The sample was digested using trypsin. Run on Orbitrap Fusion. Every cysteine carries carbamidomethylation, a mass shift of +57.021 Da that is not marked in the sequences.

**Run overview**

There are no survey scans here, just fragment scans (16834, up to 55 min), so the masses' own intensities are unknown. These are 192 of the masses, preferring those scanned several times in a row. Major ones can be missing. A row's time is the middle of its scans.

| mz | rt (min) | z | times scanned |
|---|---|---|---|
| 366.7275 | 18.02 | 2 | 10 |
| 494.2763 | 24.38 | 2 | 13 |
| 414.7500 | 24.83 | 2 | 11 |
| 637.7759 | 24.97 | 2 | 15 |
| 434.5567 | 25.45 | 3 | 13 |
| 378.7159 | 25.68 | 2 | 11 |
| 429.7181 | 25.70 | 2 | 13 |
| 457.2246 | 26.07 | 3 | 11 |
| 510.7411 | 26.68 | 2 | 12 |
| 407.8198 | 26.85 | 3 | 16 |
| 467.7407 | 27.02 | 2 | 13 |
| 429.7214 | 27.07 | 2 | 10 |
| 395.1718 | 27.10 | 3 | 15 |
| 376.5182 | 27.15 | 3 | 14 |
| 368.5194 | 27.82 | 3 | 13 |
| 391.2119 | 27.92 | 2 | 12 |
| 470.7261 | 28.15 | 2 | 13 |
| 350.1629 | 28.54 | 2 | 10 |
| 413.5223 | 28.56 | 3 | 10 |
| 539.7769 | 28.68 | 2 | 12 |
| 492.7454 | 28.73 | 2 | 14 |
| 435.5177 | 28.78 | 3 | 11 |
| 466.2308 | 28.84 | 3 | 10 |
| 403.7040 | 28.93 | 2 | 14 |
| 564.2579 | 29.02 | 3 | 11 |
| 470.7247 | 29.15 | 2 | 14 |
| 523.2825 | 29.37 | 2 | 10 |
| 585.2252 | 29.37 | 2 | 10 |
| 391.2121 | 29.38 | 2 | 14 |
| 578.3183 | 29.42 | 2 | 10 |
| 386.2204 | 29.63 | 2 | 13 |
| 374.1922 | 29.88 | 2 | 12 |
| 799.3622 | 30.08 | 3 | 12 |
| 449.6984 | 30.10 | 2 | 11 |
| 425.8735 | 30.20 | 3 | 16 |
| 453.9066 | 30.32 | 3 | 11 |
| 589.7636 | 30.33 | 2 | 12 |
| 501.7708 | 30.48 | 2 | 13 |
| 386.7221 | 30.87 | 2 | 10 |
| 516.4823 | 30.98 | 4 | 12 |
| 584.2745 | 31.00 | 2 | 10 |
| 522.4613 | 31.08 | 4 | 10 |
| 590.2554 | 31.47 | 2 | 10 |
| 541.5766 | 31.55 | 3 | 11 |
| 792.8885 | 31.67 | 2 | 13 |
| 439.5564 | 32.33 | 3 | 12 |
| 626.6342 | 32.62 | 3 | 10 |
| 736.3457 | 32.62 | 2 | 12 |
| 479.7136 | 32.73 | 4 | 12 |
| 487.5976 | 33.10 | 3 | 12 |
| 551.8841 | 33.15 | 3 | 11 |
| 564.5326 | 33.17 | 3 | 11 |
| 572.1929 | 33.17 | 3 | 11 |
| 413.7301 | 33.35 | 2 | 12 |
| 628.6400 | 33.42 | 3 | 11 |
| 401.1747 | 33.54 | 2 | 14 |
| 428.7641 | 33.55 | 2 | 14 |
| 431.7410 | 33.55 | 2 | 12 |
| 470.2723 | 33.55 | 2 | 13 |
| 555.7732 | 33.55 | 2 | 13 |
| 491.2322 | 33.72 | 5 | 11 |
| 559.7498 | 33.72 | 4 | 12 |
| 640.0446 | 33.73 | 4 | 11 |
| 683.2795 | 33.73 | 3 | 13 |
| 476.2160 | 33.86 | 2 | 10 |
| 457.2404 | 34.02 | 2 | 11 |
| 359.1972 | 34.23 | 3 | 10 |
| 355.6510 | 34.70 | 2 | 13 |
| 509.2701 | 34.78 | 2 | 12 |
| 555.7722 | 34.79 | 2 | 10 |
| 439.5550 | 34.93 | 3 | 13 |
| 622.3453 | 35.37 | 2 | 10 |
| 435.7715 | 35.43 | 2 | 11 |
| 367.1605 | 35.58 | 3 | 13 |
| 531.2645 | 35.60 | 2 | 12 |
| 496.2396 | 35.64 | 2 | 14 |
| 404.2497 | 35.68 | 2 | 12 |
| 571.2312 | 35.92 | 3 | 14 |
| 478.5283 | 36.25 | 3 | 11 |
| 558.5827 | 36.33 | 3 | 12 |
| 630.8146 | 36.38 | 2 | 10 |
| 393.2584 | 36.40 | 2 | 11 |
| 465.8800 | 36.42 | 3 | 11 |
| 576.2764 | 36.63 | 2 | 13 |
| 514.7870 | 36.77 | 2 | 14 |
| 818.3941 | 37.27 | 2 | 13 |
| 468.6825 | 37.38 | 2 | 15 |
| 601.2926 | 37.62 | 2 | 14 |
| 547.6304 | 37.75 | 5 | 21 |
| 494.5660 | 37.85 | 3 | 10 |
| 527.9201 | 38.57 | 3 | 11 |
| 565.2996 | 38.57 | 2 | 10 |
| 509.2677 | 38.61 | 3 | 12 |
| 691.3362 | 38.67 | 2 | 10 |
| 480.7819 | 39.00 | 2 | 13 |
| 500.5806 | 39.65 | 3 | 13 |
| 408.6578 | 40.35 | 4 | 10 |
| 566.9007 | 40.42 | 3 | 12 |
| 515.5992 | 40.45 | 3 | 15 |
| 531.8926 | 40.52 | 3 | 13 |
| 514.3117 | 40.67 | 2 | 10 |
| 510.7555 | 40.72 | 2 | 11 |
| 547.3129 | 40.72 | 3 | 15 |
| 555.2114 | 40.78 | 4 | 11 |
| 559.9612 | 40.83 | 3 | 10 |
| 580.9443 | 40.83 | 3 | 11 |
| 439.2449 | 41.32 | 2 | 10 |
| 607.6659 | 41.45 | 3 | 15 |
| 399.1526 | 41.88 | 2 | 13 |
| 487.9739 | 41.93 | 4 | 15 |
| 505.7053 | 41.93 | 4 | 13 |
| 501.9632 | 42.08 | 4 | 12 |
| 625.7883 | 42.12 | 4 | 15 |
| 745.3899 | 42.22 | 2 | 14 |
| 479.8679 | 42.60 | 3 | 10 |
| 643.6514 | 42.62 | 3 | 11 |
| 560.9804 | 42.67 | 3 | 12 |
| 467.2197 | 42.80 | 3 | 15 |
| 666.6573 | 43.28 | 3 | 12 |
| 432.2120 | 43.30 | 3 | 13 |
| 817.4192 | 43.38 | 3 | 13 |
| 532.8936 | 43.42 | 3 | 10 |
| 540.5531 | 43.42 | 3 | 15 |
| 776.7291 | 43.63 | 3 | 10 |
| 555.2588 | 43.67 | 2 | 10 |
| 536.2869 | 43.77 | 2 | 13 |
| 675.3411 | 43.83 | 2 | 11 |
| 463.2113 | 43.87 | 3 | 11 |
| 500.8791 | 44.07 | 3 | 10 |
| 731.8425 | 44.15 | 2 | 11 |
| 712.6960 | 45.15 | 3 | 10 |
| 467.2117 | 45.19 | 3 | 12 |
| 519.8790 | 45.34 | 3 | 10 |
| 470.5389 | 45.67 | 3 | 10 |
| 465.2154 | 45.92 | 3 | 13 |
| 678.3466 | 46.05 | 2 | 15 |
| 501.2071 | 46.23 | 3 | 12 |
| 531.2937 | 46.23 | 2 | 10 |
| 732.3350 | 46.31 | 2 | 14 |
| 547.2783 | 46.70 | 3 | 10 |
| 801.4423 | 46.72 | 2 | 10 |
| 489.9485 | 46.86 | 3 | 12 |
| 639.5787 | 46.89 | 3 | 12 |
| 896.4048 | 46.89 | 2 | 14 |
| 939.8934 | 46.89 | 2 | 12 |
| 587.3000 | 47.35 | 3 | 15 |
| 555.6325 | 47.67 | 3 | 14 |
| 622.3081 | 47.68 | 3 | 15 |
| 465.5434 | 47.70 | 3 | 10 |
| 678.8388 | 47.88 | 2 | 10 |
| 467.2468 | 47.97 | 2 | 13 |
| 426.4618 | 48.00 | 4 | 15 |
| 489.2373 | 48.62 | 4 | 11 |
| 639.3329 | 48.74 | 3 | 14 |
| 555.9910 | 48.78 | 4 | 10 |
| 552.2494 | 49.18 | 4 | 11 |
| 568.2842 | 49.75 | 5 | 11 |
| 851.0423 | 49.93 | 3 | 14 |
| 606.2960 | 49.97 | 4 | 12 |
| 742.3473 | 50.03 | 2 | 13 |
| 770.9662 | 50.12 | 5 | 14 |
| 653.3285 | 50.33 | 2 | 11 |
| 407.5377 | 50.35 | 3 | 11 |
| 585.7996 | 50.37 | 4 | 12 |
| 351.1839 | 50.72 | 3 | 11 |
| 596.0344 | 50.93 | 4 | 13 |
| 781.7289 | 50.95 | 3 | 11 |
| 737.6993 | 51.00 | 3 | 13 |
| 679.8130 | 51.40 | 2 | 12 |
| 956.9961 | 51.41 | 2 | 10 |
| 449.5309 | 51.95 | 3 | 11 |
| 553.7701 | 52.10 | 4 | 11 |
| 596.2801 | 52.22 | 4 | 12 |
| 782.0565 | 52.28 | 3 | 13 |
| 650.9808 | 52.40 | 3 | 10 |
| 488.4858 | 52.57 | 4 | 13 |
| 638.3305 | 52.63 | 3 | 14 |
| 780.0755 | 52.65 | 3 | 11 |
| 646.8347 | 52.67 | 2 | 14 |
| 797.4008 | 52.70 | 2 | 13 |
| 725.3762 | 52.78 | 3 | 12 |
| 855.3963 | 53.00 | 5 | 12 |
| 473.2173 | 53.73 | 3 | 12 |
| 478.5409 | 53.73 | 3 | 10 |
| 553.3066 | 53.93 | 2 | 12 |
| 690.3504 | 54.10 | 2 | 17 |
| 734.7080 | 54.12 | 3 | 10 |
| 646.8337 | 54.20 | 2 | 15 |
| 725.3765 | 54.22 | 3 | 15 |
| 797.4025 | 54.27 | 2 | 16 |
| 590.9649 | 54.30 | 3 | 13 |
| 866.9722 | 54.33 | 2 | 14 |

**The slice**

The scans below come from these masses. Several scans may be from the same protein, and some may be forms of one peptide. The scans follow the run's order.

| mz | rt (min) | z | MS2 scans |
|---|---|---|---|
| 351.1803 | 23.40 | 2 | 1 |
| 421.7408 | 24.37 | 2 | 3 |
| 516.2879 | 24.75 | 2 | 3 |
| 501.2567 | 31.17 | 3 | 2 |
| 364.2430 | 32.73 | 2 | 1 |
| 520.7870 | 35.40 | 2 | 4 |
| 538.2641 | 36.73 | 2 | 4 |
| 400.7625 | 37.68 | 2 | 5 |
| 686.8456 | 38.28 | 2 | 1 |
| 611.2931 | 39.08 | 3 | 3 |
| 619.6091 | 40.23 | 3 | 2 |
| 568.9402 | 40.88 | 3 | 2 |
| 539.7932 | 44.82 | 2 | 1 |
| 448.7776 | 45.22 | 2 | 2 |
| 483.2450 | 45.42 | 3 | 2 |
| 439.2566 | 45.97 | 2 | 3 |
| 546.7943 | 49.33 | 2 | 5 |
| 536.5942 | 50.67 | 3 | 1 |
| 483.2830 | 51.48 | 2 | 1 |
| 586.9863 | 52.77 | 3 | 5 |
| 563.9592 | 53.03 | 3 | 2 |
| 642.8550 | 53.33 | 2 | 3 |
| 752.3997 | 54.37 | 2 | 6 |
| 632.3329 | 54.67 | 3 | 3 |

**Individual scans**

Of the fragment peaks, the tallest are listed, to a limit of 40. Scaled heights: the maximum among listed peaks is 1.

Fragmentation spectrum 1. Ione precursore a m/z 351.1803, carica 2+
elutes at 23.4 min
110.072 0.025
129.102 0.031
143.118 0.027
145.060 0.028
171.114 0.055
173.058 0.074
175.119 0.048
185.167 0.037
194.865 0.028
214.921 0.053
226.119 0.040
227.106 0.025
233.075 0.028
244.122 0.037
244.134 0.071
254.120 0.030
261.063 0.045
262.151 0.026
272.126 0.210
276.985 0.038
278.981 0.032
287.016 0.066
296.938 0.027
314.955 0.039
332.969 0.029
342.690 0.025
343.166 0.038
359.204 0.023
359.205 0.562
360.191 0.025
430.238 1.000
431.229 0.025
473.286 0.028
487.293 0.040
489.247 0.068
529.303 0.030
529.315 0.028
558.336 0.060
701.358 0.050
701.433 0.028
Interpretation: DGVAPSR
Confidence: secure, 99%
Fragment matches: 175.119 y1 | 262.151 y2 | 359.204 y3 | 430.238 y4 | 529.315 y5 | 173.058 b2 | 272.126 b3 | 343.166 b4 | 145.060 a2 | 701.358 prec | 143.118 int VA-CO | 171.114 int VA

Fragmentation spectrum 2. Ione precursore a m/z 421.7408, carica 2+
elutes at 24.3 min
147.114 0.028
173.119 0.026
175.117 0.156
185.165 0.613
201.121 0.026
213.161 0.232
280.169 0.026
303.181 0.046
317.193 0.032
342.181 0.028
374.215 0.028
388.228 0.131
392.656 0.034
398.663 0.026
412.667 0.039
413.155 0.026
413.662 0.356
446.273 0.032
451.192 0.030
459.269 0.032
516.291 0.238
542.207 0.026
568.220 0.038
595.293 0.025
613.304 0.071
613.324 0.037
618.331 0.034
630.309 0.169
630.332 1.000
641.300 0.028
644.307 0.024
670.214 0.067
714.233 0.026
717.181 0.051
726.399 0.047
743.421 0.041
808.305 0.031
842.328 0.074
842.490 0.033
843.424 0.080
Interpretation: VINGAAAAR
Confidence: secure, 99%
Fragment matches: 175.117 y1 | 317.193 y3 | 388.228 y4 | 459.269 y5 | 516.291 y6 | 630.332 y7 | 743.421 y8 | 213.161 b2 | 613.304 y7-NH3 | 726.399 y8-NH3 | 185.165 a2 | 842.490 prec

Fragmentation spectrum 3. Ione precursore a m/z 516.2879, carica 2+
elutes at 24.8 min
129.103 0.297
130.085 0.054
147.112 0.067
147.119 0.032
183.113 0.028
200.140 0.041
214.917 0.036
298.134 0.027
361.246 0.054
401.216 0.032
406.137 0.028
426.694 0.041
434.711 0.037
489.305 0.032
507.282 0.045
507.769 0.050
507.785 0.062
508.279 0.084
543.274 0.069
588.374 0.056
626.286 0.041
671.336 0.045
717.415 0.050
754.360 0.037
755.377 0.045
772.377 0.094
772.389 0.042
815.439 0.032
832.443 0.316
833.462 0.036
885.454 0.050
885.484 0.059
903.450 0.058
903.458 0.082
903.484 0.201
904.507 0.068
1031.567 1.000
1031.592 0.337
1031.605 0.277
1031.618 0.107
Interpretation: KADEVQTLK
Confidence: secure, 99%
Fragment matches: 147.112 y1 | 361.246 y3 | 489.305 y4 | 588.374 y5 | 717.415 y6 | 832.443 y7 | 903.484 y8 | 200.140 b2 | 543.274 b5 | 671.336 b6 | 772.389 b7 | 129.103 y1-H2O | 130.085 y1-NH3 | 183.113 b2-NH3 | 507.282 prec-H2O²⁺ | 507.769 prec-NH3²⁺

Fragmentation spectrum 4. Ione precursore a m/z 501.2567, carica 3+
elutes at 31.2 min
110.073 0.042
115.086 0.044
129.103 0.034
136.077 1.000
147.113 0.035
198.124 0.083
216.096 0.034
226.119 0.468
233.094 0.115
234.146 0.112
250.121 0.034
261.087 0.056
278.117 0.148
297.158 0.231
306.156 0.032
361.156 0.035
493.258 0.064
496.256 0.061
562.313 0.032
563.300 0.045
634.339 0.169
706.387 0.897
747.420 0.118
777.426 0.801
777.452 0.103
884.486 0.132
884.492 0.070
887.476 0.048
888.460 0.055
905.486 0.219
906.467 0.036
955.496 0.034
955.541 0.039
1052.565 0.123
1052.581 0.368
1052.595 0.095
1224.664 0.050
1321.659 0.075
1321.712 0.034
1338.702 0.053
Interpretation: YNTAPAHIAETVSK
Confidence: secure, 99%
Fragment matches: 147.113 y1 | 234.146 y2 | 563.300 y5 | 634.339 y6 | 747.420 y7 | 884.486 y8 | 1052.581 y10 | 562.313 y11²⁺ | 1224.664 y12 | 1338.702 y13 | 278.117 b2 | 129.103 y1-H2O | 1321.659 y13-NH3 | 261.087 b2-NH3 | 361.156 b3-H2O | 250.121 a2 | 216.096 int NT | 306.156 int PAH | 110.073 imm. H | 136.077 imm. Y

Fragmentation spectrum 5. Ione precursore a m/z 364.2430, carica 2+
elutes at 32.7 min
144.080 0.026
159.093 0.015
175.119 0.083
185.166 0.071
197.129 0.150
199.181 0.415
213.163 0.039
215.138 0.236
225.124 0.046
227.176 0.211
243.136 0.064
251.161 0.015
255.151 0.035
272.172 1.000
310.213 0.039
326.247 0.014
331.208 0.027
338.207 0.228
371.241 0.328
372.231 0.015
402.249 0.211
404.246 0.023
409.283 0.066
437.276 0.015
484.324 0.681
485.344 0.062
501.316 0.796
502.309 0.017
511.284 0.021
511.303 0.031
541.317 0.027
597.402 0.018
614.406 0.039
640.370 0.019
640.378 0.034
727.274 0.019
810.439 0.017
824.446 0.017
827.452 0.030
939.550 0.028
Interpretation: LIVAVGR
Confidence: probable, 90%
Competing matches: LLGIGVR, outside chance, 5%
The fragments do not clearly separate these candidates.
Fragment matches for the first candidate: 175.119 y1 | 331.208 y3 | 402.249 y4 | 501.316 y5 | 251.161 y5²⁺ | 614.406 y6 | 227.176 b2 | 326.247 b3 | 199.181 a2

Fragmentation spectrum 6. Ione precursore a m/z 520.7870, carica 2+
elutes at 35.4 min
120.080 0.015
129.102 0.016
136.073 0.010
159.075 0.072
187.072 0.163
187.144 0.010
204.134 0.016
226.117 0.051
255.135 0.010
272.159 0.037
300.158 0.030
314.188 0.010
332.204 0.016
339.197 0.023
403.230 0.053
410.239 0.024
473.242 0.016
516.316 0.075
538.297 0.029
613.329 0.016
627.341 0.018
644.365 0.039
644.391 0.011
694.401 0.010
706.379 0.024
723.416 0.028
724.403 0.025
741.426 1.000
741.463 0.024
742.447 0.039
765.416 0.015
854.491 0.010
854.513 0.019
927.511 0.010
Interpretation: DALPQLAQGK
Confidence: secure, 99%
Fragment matches: 204.134 y2 | 403.230 y4 | 516.316 y5 | 644.365 y6 | 741.426 y7 | 854.513 y8 | 187.072 b2 | 300.158 b3 | 129.102 y1-H2O | 627.341 y6-NH3 | 724.403 y7-NH3 | 159.075 a2 | 272.159 a3 | 226.117 int PQ | 410.239 int ALPQ | 538.297 int PQLAQ

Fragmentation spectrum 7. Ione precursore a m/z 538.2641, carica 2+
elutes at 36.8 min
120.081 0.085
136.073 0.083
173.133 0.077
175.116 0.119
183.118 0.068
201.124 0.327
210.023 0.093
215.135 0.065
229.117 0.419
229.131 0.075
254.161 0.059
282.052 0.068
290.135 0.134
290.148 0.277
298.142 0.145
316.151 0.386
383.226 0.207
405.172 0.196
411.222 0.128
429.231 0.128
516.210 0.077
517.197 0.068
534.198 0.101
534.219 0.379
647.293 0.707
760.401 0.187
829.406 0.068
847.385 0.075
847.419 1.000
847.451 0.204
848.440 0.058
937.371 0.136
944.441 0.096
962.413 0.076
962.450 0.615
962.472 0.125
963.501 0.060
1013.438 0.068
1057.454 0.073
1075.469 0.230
Interpretation: LDSIELDDR
Confidence: favoured, 80%
Competing matches: LDSILEDDR, outside chance, 20%
The peaks leave doubt about the order of one residue pair.
Fragment matches for the first candidate: 175.116 y1 | 290.148 y2 | 405.172 y3 | 647.293 y5 | 847.419 y7 | 962.450 y8 | 229.117 b2 | 316.151 b3 | 429.231 b4 | 829.406 y7-H2O | 944.441 y8-H2O | 298.142 b3-H2O | 411.222 b4-H2O | 201.124 a2

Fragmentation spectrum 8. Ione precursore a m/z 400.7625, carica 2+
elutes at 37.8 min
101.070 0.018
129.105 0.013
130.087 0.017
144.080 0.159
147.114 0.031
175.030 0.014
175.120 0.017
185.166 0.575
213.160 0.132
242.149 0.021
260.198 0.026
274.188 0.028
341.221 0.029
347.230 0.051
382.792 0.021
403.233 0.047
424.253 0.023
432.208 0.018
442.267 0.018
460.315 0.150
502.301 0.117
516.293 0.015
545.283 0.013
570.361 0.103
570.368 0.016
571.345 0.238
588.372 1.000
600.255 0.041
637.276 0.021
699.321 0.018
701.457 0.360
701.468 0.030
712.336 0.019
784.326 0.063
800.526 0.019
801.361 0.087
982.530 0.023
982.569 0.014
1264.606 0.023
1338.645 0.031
Interpretation: VIQLSIK
Confidence: secure, 99%
Fragment matches: 147.114 y1 | 260.198 y2 | 347.230 y3 | 460.315 y4 | 588.372 y5 | 701.457 y6 | 213.160 b2 | 341.221 b3 | 130.087 y1-NH3 | 570.361 y5-H2O | 571.345 y5-NH3 | 185.166 a2 | 800.526 prec | 242.149 int IQ | 442.267 int IQLS | 101.070 imm. Q

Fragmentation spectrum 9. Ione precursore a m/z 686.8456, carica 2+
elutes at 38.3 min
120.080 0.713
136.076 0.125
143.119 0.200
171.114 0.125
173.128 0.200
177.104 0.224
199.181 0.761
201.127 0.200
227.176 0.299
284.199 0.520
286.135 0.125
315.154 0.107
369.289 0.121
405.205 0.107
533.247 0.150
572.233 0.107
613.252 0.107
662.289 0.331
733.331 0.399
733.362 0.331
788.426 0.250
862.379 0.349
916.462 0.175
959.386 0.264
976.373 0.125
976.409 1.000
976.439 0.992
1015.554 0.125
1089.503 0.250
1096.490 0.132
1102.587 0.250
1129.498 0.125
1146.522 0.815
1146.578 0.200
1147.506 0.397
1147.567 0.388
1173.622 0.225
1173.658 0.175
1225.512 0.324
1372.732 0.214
Interpretation: LLGINEAEQEEK
Confidence: secure, 99%
Fragment matches: 405.205 y3 | 533.247 y4 | 662.289 y5 | 733.331 y6 | 862.379 y7 | 976.409 y8 | 1089.503 y9 | 1146.522 y10 | 227.176 b2 | 284.199 b3 | 959.386 y8-NH3 | 1129.498 y10-NH3 | 199.181 a2

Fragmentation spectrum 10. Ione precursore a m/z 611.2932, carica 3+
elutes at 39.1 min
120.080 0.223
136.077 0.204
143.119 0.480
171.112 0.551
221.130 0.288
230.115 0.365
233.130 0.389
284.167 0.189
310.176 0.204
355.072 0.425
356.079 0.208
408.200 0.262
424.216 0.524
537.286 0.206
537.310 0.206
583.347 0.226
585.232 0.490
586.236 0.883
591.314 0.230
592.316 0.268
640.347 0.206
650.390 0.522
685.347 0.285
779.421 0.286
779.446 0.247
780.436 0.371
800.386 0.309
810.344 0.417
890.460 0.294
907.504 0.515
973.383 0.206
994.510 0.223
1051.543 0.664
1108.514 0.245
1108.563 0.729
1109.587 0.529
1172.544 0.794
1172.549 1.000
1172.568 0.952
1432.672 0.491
Interpretation: AVTQPYPGAFCAVGEHK
Confidence: probable, 90%
Fragment matches: 284.167 y2 | 640.347 y6 | 800.386 y7 | 1172.549 y11 | 1432.672 y13 | 171.112 b2 | 143.119 a2 | 120.080 imm. F | 136.077 imm. Y

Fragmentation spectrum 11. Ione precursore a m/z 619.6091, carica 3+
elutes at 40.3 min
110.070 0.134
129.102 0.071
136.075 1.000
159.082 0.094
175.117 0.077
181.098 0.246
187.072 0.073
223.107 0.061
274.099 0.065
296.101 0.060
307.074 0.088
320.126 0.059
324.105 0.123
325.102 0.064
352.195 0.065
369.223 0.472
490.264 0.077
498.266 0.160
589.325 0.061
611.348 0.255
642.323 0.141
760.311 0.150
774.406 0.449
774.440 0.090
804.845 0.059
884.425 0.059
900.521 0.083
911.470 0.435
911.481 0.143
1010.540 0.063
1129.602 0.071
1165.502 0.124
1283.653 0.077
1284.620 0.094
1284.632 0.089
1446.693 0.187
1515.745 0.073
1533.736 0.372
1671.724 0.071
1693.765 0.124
Interpretation: YCSYGDTVHYIEPPR
Confidence: secure, 99%
Fragment matches: 175.117 y1 | 369.223 y3 | 498.266 y4 | 611.348 y5 | 774.406 y6 | 911.470 y7 | 1010.540 y8 | 1283.653 y11 | 642.323 y11²⁺ | 1446.693 y12 | 1533.736 y13 | 1693.765 y14 | 324.105 b2 | 352.195 y3-NH3 | 1515.745 y13-H2O | 296.101 a2 | 110.070 imm. H | 136.075 imm. Y

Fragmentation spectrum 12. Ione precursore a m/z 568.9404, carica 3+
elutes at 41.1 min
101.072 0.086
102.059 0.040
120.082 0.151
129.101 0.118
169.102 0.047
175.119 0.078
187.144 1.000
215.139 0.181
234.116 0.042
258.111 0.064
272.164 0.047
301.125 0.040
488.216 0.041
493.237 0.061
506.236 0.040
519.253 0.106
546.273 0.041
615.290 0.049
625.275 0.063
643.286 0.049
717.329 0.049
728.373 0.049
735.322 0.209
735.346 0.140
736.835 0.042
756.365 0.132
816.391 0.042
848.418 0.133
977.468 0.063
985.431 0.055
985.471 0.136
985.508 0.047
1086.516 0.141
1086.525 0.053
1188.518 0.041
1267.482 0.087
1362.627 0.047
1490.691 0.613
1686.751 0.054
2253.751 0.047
Interpretation: TIGAEFTHITDSEQR
Confidence: secure, 99%
Fragment matches: 175.119 y1 | 519.253 y4 | 735.322 y6 | 848.418 y7 | 985.471 y8 | 493.237 y8²⁺ | 1086.516 y9 | 1362.627 y11 | 717.329 y12²⁺ | 1490.691 y13 | 215.139 b2 | 272.164 b3 | 736.835 y13-H2O²⁺ | 187.144 a2 | 258.111 int EQ | 101.072 imm. Q | 120.082 imm. F

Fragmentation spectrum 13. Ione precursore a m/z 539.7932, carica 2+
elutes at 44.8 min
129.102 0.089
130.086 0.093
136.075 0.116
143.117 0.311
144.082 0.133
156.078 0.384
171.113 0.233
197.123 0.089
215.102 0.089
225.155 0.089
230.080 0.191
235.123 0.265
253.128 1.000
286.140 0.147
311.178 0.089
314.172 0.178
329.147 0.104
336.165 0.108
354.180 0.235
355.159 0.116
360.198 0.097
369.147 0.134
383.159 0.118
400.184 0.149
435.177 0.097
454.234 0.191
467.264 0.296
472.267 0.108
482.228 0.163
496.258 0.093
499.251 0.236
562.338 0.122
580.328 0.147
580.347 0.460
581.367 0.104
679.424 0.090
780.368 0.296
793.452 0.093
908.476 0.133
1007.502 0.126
Interpretation: GLDNVILTPH
Confidence: secure, 99%
Fragment matches: 156.078 y1 | 253.128 y2 | 354.180 y3 | 467.264 y4 | 580.347 y5 | 679.424 y6 | 793.452 y7 | 908.476 y8 | 171.113 b2 | 286.140 b3 | 400.184 b4 | 499.251 b5 | 336.165 y3-H2O | 562.338 y5-H2O | 383.159 b4-NH3 | 482.228 b5-NH3 | 143.117 a2 | 329.147 int DNV

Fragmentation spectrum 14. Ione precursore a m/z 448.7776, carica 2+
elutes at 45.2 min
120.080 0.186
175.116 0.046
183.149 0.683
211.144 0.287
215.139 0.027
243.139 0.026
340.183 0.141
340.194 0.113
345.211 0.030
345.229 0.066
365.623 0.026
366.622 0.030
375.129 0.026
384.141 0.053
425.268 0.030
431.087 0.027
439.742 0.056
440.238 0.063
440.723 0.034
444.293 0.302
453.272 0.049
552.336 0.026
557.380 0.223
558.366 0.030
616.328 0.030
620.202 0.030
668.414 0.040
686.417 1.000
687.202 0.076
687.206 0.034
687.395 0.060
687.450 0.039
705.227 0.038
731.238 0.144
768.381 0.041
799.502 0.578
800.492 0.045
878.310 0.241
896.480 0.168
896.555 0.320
Interpretation: PLEIVGLR
Confidence: secure, 99%
Fragment matches: 175.116 y1 | 345.229 y3 | 444.293 y4 | 557.380 y5 | 686.417 y6 | 799.502 y7 | 211.144 b2 | 340.183 b3 | 453.272 b4 | 552.336 b5 | 668.414 y6-H2O | 183.149 a2 | 896.555 prec

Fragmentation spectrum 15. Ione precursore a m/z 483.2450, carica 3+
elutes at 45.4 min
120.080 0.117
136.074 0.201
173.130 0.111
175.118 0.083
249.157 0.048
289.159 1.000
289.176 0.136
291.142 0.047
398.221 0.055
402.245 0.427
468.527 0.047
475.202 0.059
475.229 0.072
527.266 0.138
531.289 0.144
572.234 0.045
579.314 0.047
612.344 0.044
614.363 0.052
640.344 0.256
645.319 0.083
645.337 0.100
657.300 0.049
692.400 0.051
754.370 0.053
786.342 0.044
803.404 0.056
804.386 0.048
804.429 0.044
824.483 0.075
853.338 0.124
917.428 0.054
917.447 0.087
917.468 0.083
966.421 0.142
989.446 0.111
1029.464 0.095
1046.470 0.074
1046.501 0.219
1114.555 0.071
Interpretation: FLHEIYNEIGGR
Confidence: secure, 99%
Fragment matches: 175.118 y1 | 289.159 y3 | 402.245 y4 | 531.289 y5 | 645.337 y6 | 398.221 b3 | 527.266 b4 | 640.344 b5 | 803.404 b6 | 917.447 b7 | 1046.501 b8 | 1029.464 b8-NH3 | 120.080 imm. F | 136.074 imm. Y

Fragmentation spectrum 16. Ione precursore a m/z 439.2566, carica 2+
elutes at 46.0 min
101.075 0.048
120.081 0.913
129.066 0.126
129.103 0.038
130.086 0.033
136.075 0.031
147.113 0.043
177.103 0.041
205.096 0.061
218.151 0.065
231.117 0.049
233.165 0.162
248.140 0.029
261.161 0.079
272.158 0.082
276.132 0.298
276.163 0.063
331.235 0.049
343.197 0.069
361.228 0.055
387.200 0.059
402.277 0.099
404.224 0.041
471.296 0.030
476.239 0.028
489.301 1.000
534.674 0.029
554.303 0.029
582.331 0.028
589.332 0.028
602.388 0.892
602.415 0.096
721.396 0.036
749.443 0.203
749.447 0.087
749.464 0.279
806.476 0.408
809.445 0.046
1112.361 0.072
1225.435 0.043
Interpretation: AGFLSALAK
Confidence: secure, 99%
Fragment matches: 147.113 y1 | 218.151 y2 | 331.235 y3 | 402.277 y4 | 489.301 y5 | 602.388 y6 | 749.464 y7 | 806.476 y8 | 129.066 b2 | 276.132 b3 | 129.103 y1-H2O | 130.086 y1-NH3 | 471.296 y5-H2O | 248.140 a3 | 177.103 int GF-CO | 205.096 int GF | 233.165 int FL-CO | 261.161 int FL | 343.197 int SALA | 120.081 imm. F

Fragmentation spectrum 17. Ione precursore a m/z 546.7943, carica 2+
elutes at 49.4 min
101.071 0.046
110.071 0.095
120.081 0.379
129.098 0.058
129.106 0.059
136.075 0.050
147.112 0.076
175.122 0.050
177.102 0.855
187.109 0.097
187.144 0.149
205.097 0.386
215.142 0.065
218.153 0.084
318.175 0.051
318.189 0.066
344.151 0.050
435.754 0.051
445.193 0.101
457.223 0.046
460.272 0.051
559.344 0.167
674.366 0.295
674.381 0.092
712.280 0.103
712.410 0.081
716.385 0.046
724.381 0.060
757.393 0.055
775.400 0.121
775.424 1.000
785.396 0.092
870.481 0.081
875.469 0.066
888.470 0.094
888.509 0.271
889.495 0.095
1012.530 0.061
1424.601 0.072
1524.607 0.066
Interpretation: GFLTDVEIAK
Confidence: secure, 99%
Fragment matches: 147.112 y1 | 218.153 y2 | 460.272 y4 | 559.344 y5 | 674.366 y6 | 775.424 y7 | 888.509 y8 | 205.097 b2 | 318.175 b3 | 870.481 y8-H2O | 435.754 y8-H2O²⁺ | 177.102 a2 | 445.193 int TDVE | 120.081 imm. F

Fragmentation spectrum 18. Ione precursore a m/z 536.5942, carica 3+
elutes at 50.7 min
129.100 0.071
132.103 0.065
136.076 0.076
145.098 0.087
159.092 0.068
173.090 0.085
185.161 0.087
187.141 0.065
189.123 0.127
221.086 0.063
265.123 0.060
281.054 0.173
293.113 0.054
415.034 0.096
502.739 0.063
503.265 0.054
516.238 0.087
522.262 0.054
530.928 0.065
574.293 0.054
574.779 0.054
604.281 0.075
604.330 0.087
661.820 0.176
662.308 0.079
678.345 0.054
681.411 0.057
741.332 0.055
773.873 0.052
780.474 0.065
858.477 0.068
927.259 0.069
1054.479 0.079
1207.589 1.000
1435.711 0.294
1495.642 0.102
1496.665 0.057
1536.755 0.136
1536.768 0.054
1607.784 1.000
Interpretation: unknown

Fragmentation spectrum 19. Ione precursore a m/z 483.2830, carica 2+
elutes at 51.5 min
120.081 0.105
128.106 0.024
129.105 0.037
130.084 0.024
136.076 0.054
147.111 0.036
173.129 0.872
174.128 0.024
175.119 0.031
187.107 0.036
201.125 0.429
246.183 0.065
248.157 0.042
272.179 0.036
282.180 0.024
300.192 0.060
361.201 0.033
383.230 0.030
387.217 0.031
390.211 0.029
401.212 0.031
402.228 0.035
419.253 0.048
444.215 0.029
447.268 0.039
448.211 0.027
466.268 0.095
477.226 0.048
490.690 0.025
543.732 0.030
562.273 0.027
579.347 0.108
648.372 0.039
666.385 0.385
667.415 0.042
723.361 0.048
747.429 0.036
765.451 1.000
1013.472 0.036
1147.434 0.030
Interpretation: SLVSLFATK
Confidence: secure, 99%
Fragment matches: 147.111 y1 | 248.157 y2 | 466.268 y4 | 579.347 y5 | 666.385 y6 | 765.451 y7 | 383.230 y7²⁺ | 201.125 b2 | 300.192 b3 | 387.217 b4 | 130.084 y1-NH3 | 648.372 y6-H2O | 747.429 y7-H2O | 282.180 b3-H2O | 173.129 a2 | 187.107 int VS | 120.081 imm. F

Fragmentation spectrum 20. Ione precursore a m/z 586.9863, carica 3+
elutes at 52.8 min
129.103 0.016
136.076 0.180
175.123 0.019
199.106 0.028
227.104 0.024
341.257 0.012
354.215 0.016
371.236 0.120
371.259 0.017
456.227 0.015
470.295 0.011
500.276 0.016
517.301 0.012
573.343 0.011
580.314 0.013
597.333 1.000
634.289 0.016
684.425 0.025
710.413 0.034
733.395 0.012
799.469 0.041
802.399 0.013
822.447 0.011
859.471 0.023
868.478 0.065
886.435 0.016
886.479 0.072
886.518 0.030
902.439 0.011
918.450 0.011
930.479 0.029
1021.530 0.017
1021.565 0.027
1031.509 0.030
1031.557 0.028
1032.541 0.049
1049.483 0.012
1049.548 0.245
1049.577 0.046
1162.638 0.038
Interpretation: not identified

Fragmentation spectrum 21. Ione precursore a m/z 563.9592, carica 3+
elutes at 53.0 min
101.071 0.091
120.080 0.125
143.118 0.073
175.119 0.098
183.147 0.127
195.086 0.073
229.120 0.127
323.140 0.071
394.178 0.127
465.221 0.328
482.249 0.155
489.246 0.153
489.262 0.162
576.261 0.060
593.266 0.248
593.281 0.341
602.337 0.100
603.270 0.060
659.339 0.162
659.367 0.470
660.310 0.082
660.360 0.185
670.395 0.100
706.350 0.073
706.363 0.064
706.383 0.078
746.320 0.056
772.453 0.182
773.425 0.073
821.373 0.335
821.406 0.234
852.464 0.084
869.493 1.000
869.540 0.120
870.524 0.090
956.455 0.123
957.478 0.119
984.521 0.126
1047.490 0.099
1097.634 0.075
Interpretation: GHQAAQLDPLGLWQR
Confidence: secure, 99%
Fragment matches: 175.119 y1 | 489.262 y3 | 602.337 y4 | 659.367 y5 | 772.453 y6 | 869.493 y7 | 984.521 y8 | 195.086 b2 | 323.140 b3 | 394.178 b4 | 465.221 b5 | 593.281 b6 | 706.363 b7 | 821.406 b8 | 852.464 y7-NH3 | 576.261 b6-NH3 | 229.120 int LD | 101.071 imm. Q

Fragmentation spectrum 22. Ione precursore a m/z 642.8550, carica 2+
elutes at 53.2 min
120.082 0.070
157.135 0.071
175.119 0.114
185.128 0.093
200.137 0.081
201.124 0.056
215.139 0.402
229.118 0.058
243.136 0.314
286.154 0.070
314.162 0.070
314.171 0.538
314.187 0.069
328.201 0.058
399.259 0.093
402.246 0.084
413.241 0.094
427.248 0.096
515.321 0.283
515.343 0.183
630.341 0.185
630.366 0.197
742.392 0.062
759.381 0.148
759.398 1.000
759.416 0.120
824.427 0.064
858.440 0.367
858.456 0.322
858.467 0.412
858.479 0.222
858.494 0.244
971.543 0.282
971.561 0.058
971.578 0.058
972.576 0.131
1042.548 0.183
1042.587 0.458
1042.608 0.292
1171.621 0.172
Interpretation: LEALVEDLVQR
Confidence: secure, 99%
Fragment matches: 175.119 y1 | 402.246 y3 | 515.321 y4 | 630.366 y5 | 759.398 y6 | 858.467 y7 | 971.561 y8 | 1042.587 y9 | 1171.621 y10 | 243.136 b2 | 314.171 b3 | 427.248 b4 | 286.154 y2-NH3 | 215.139 a2 | 399.259 a4 | 157.135 int AL-CO | 185.128 int AL | 201.124 int VE-CO | 229.118 int VE | 413.241 int EALV

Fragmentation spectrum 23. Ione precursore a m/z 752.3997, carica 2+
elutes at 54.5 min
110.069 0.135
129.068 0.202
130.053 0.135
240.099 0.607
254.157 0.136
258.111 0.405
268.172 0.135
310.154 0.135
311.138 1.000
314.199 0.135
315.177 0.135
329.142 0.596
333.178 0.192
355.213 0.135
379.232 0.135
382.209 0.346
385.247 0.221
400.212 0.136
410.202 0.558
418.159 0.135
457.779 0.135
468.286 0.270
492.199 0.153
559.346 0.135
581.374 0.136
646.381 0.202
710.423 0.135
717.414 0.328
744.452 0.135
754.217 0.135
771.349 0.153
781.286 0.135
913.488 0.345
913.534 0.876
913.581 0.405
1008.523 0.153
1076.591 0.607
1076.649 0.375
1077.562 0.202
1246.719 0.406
Interpretation: EQAVYPVASLIEGK
Confidence: secure, 99%
Fragment matches: 333.178 y3 | 559.346 y5 | 646.381 y6 | 717.414 y7 | 913.534 y9 | 1076.591 y10 | 1246.719 y12 | 258.111 b2 | 329.142 b3 | 240.099 b2-H2O | 311.138 b3-H2O | 410.202 b4-H2O | 385.247 int ASLI | 468.286 int PVASL

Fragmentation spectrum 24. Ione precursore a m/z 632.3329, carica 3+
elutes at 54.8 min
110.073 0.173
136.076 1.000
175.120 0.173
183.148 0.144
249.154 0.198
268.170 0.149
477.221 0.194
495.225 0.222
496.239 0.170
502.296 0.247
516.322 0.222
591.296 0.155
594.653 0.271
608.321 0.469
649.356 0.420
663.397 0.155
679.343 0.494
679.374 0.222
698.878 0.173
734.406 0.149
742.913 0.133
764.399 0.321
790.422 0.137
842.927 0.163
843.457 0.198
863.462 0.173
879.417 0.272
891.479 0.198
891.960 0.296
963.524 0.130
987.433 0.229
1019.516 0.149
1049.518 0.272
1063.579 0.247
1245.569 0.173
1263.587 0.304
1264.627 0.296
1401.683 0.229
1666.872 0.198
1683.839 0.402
Interpretation: IPGILHSQGLDDFVVER
Confidence: secure, 99%
Fragment matches: 175.120 y1 | 502.296 y4 | 649.356 y5 | 764.399 y6 | 879.417 y7 | 1049.518 y9 | 1264.627 y11 | 1401.683 y12 | 842.927 y15²⁺ | 891.479 y16²⁺ | 268.170 b3 | 1666.872 y15-H2O | 183.148 a2 | 110.073 imm. H

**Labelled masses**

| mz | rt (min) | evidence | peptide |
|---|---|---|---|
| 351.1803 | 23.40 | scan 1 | DGVAPSR |
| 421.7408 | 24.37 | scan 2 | VINGAAAAR |
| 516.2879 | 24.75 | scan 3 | KADEVQTLK |
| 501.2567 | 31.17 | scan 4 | YNTAPAHIAETVSK |
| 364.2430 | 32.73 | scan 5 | LIVAVGR |
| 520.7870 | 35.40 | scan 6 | DALPQLAQGK |
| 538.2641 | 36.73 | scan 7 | LDSIELDDR (uncertain) |
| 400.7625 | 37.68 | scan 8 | VIQLSIK |
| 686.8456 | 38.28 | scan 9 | LLGINEAEQEEK |
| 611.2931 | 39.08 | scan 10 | AVTQPYPGAFCAVGEHK |
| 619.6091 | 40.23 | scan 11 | YCSYGDTVHYIEPPR |
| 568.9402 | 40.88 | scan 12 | TIGAEFTHITDSEQR |
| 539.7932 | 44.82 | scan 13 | GLDNVILTPH |
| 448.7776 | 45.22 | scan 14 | PLEIVGLR |
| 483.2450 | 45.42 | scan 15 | FLHEIYNEIGGR |
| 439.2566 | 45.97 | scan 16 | AGFLSALAK |
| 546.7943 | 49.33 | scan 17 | GFLTDVEIAK |
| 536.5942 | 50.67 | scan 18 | unknown |
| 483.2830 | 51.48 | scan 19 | SLVSLFATK |
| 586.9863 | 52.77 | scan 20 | unknown |
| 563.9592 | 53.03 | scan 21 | GHQAAQLDPLGLWQR |
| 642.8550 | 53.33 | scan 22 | LEALVEDLVQR |
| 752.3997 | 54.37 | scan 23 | EQAVYPVASLIEGK |
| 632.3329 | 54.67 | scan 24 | IPGILHSQGLDDFVVER |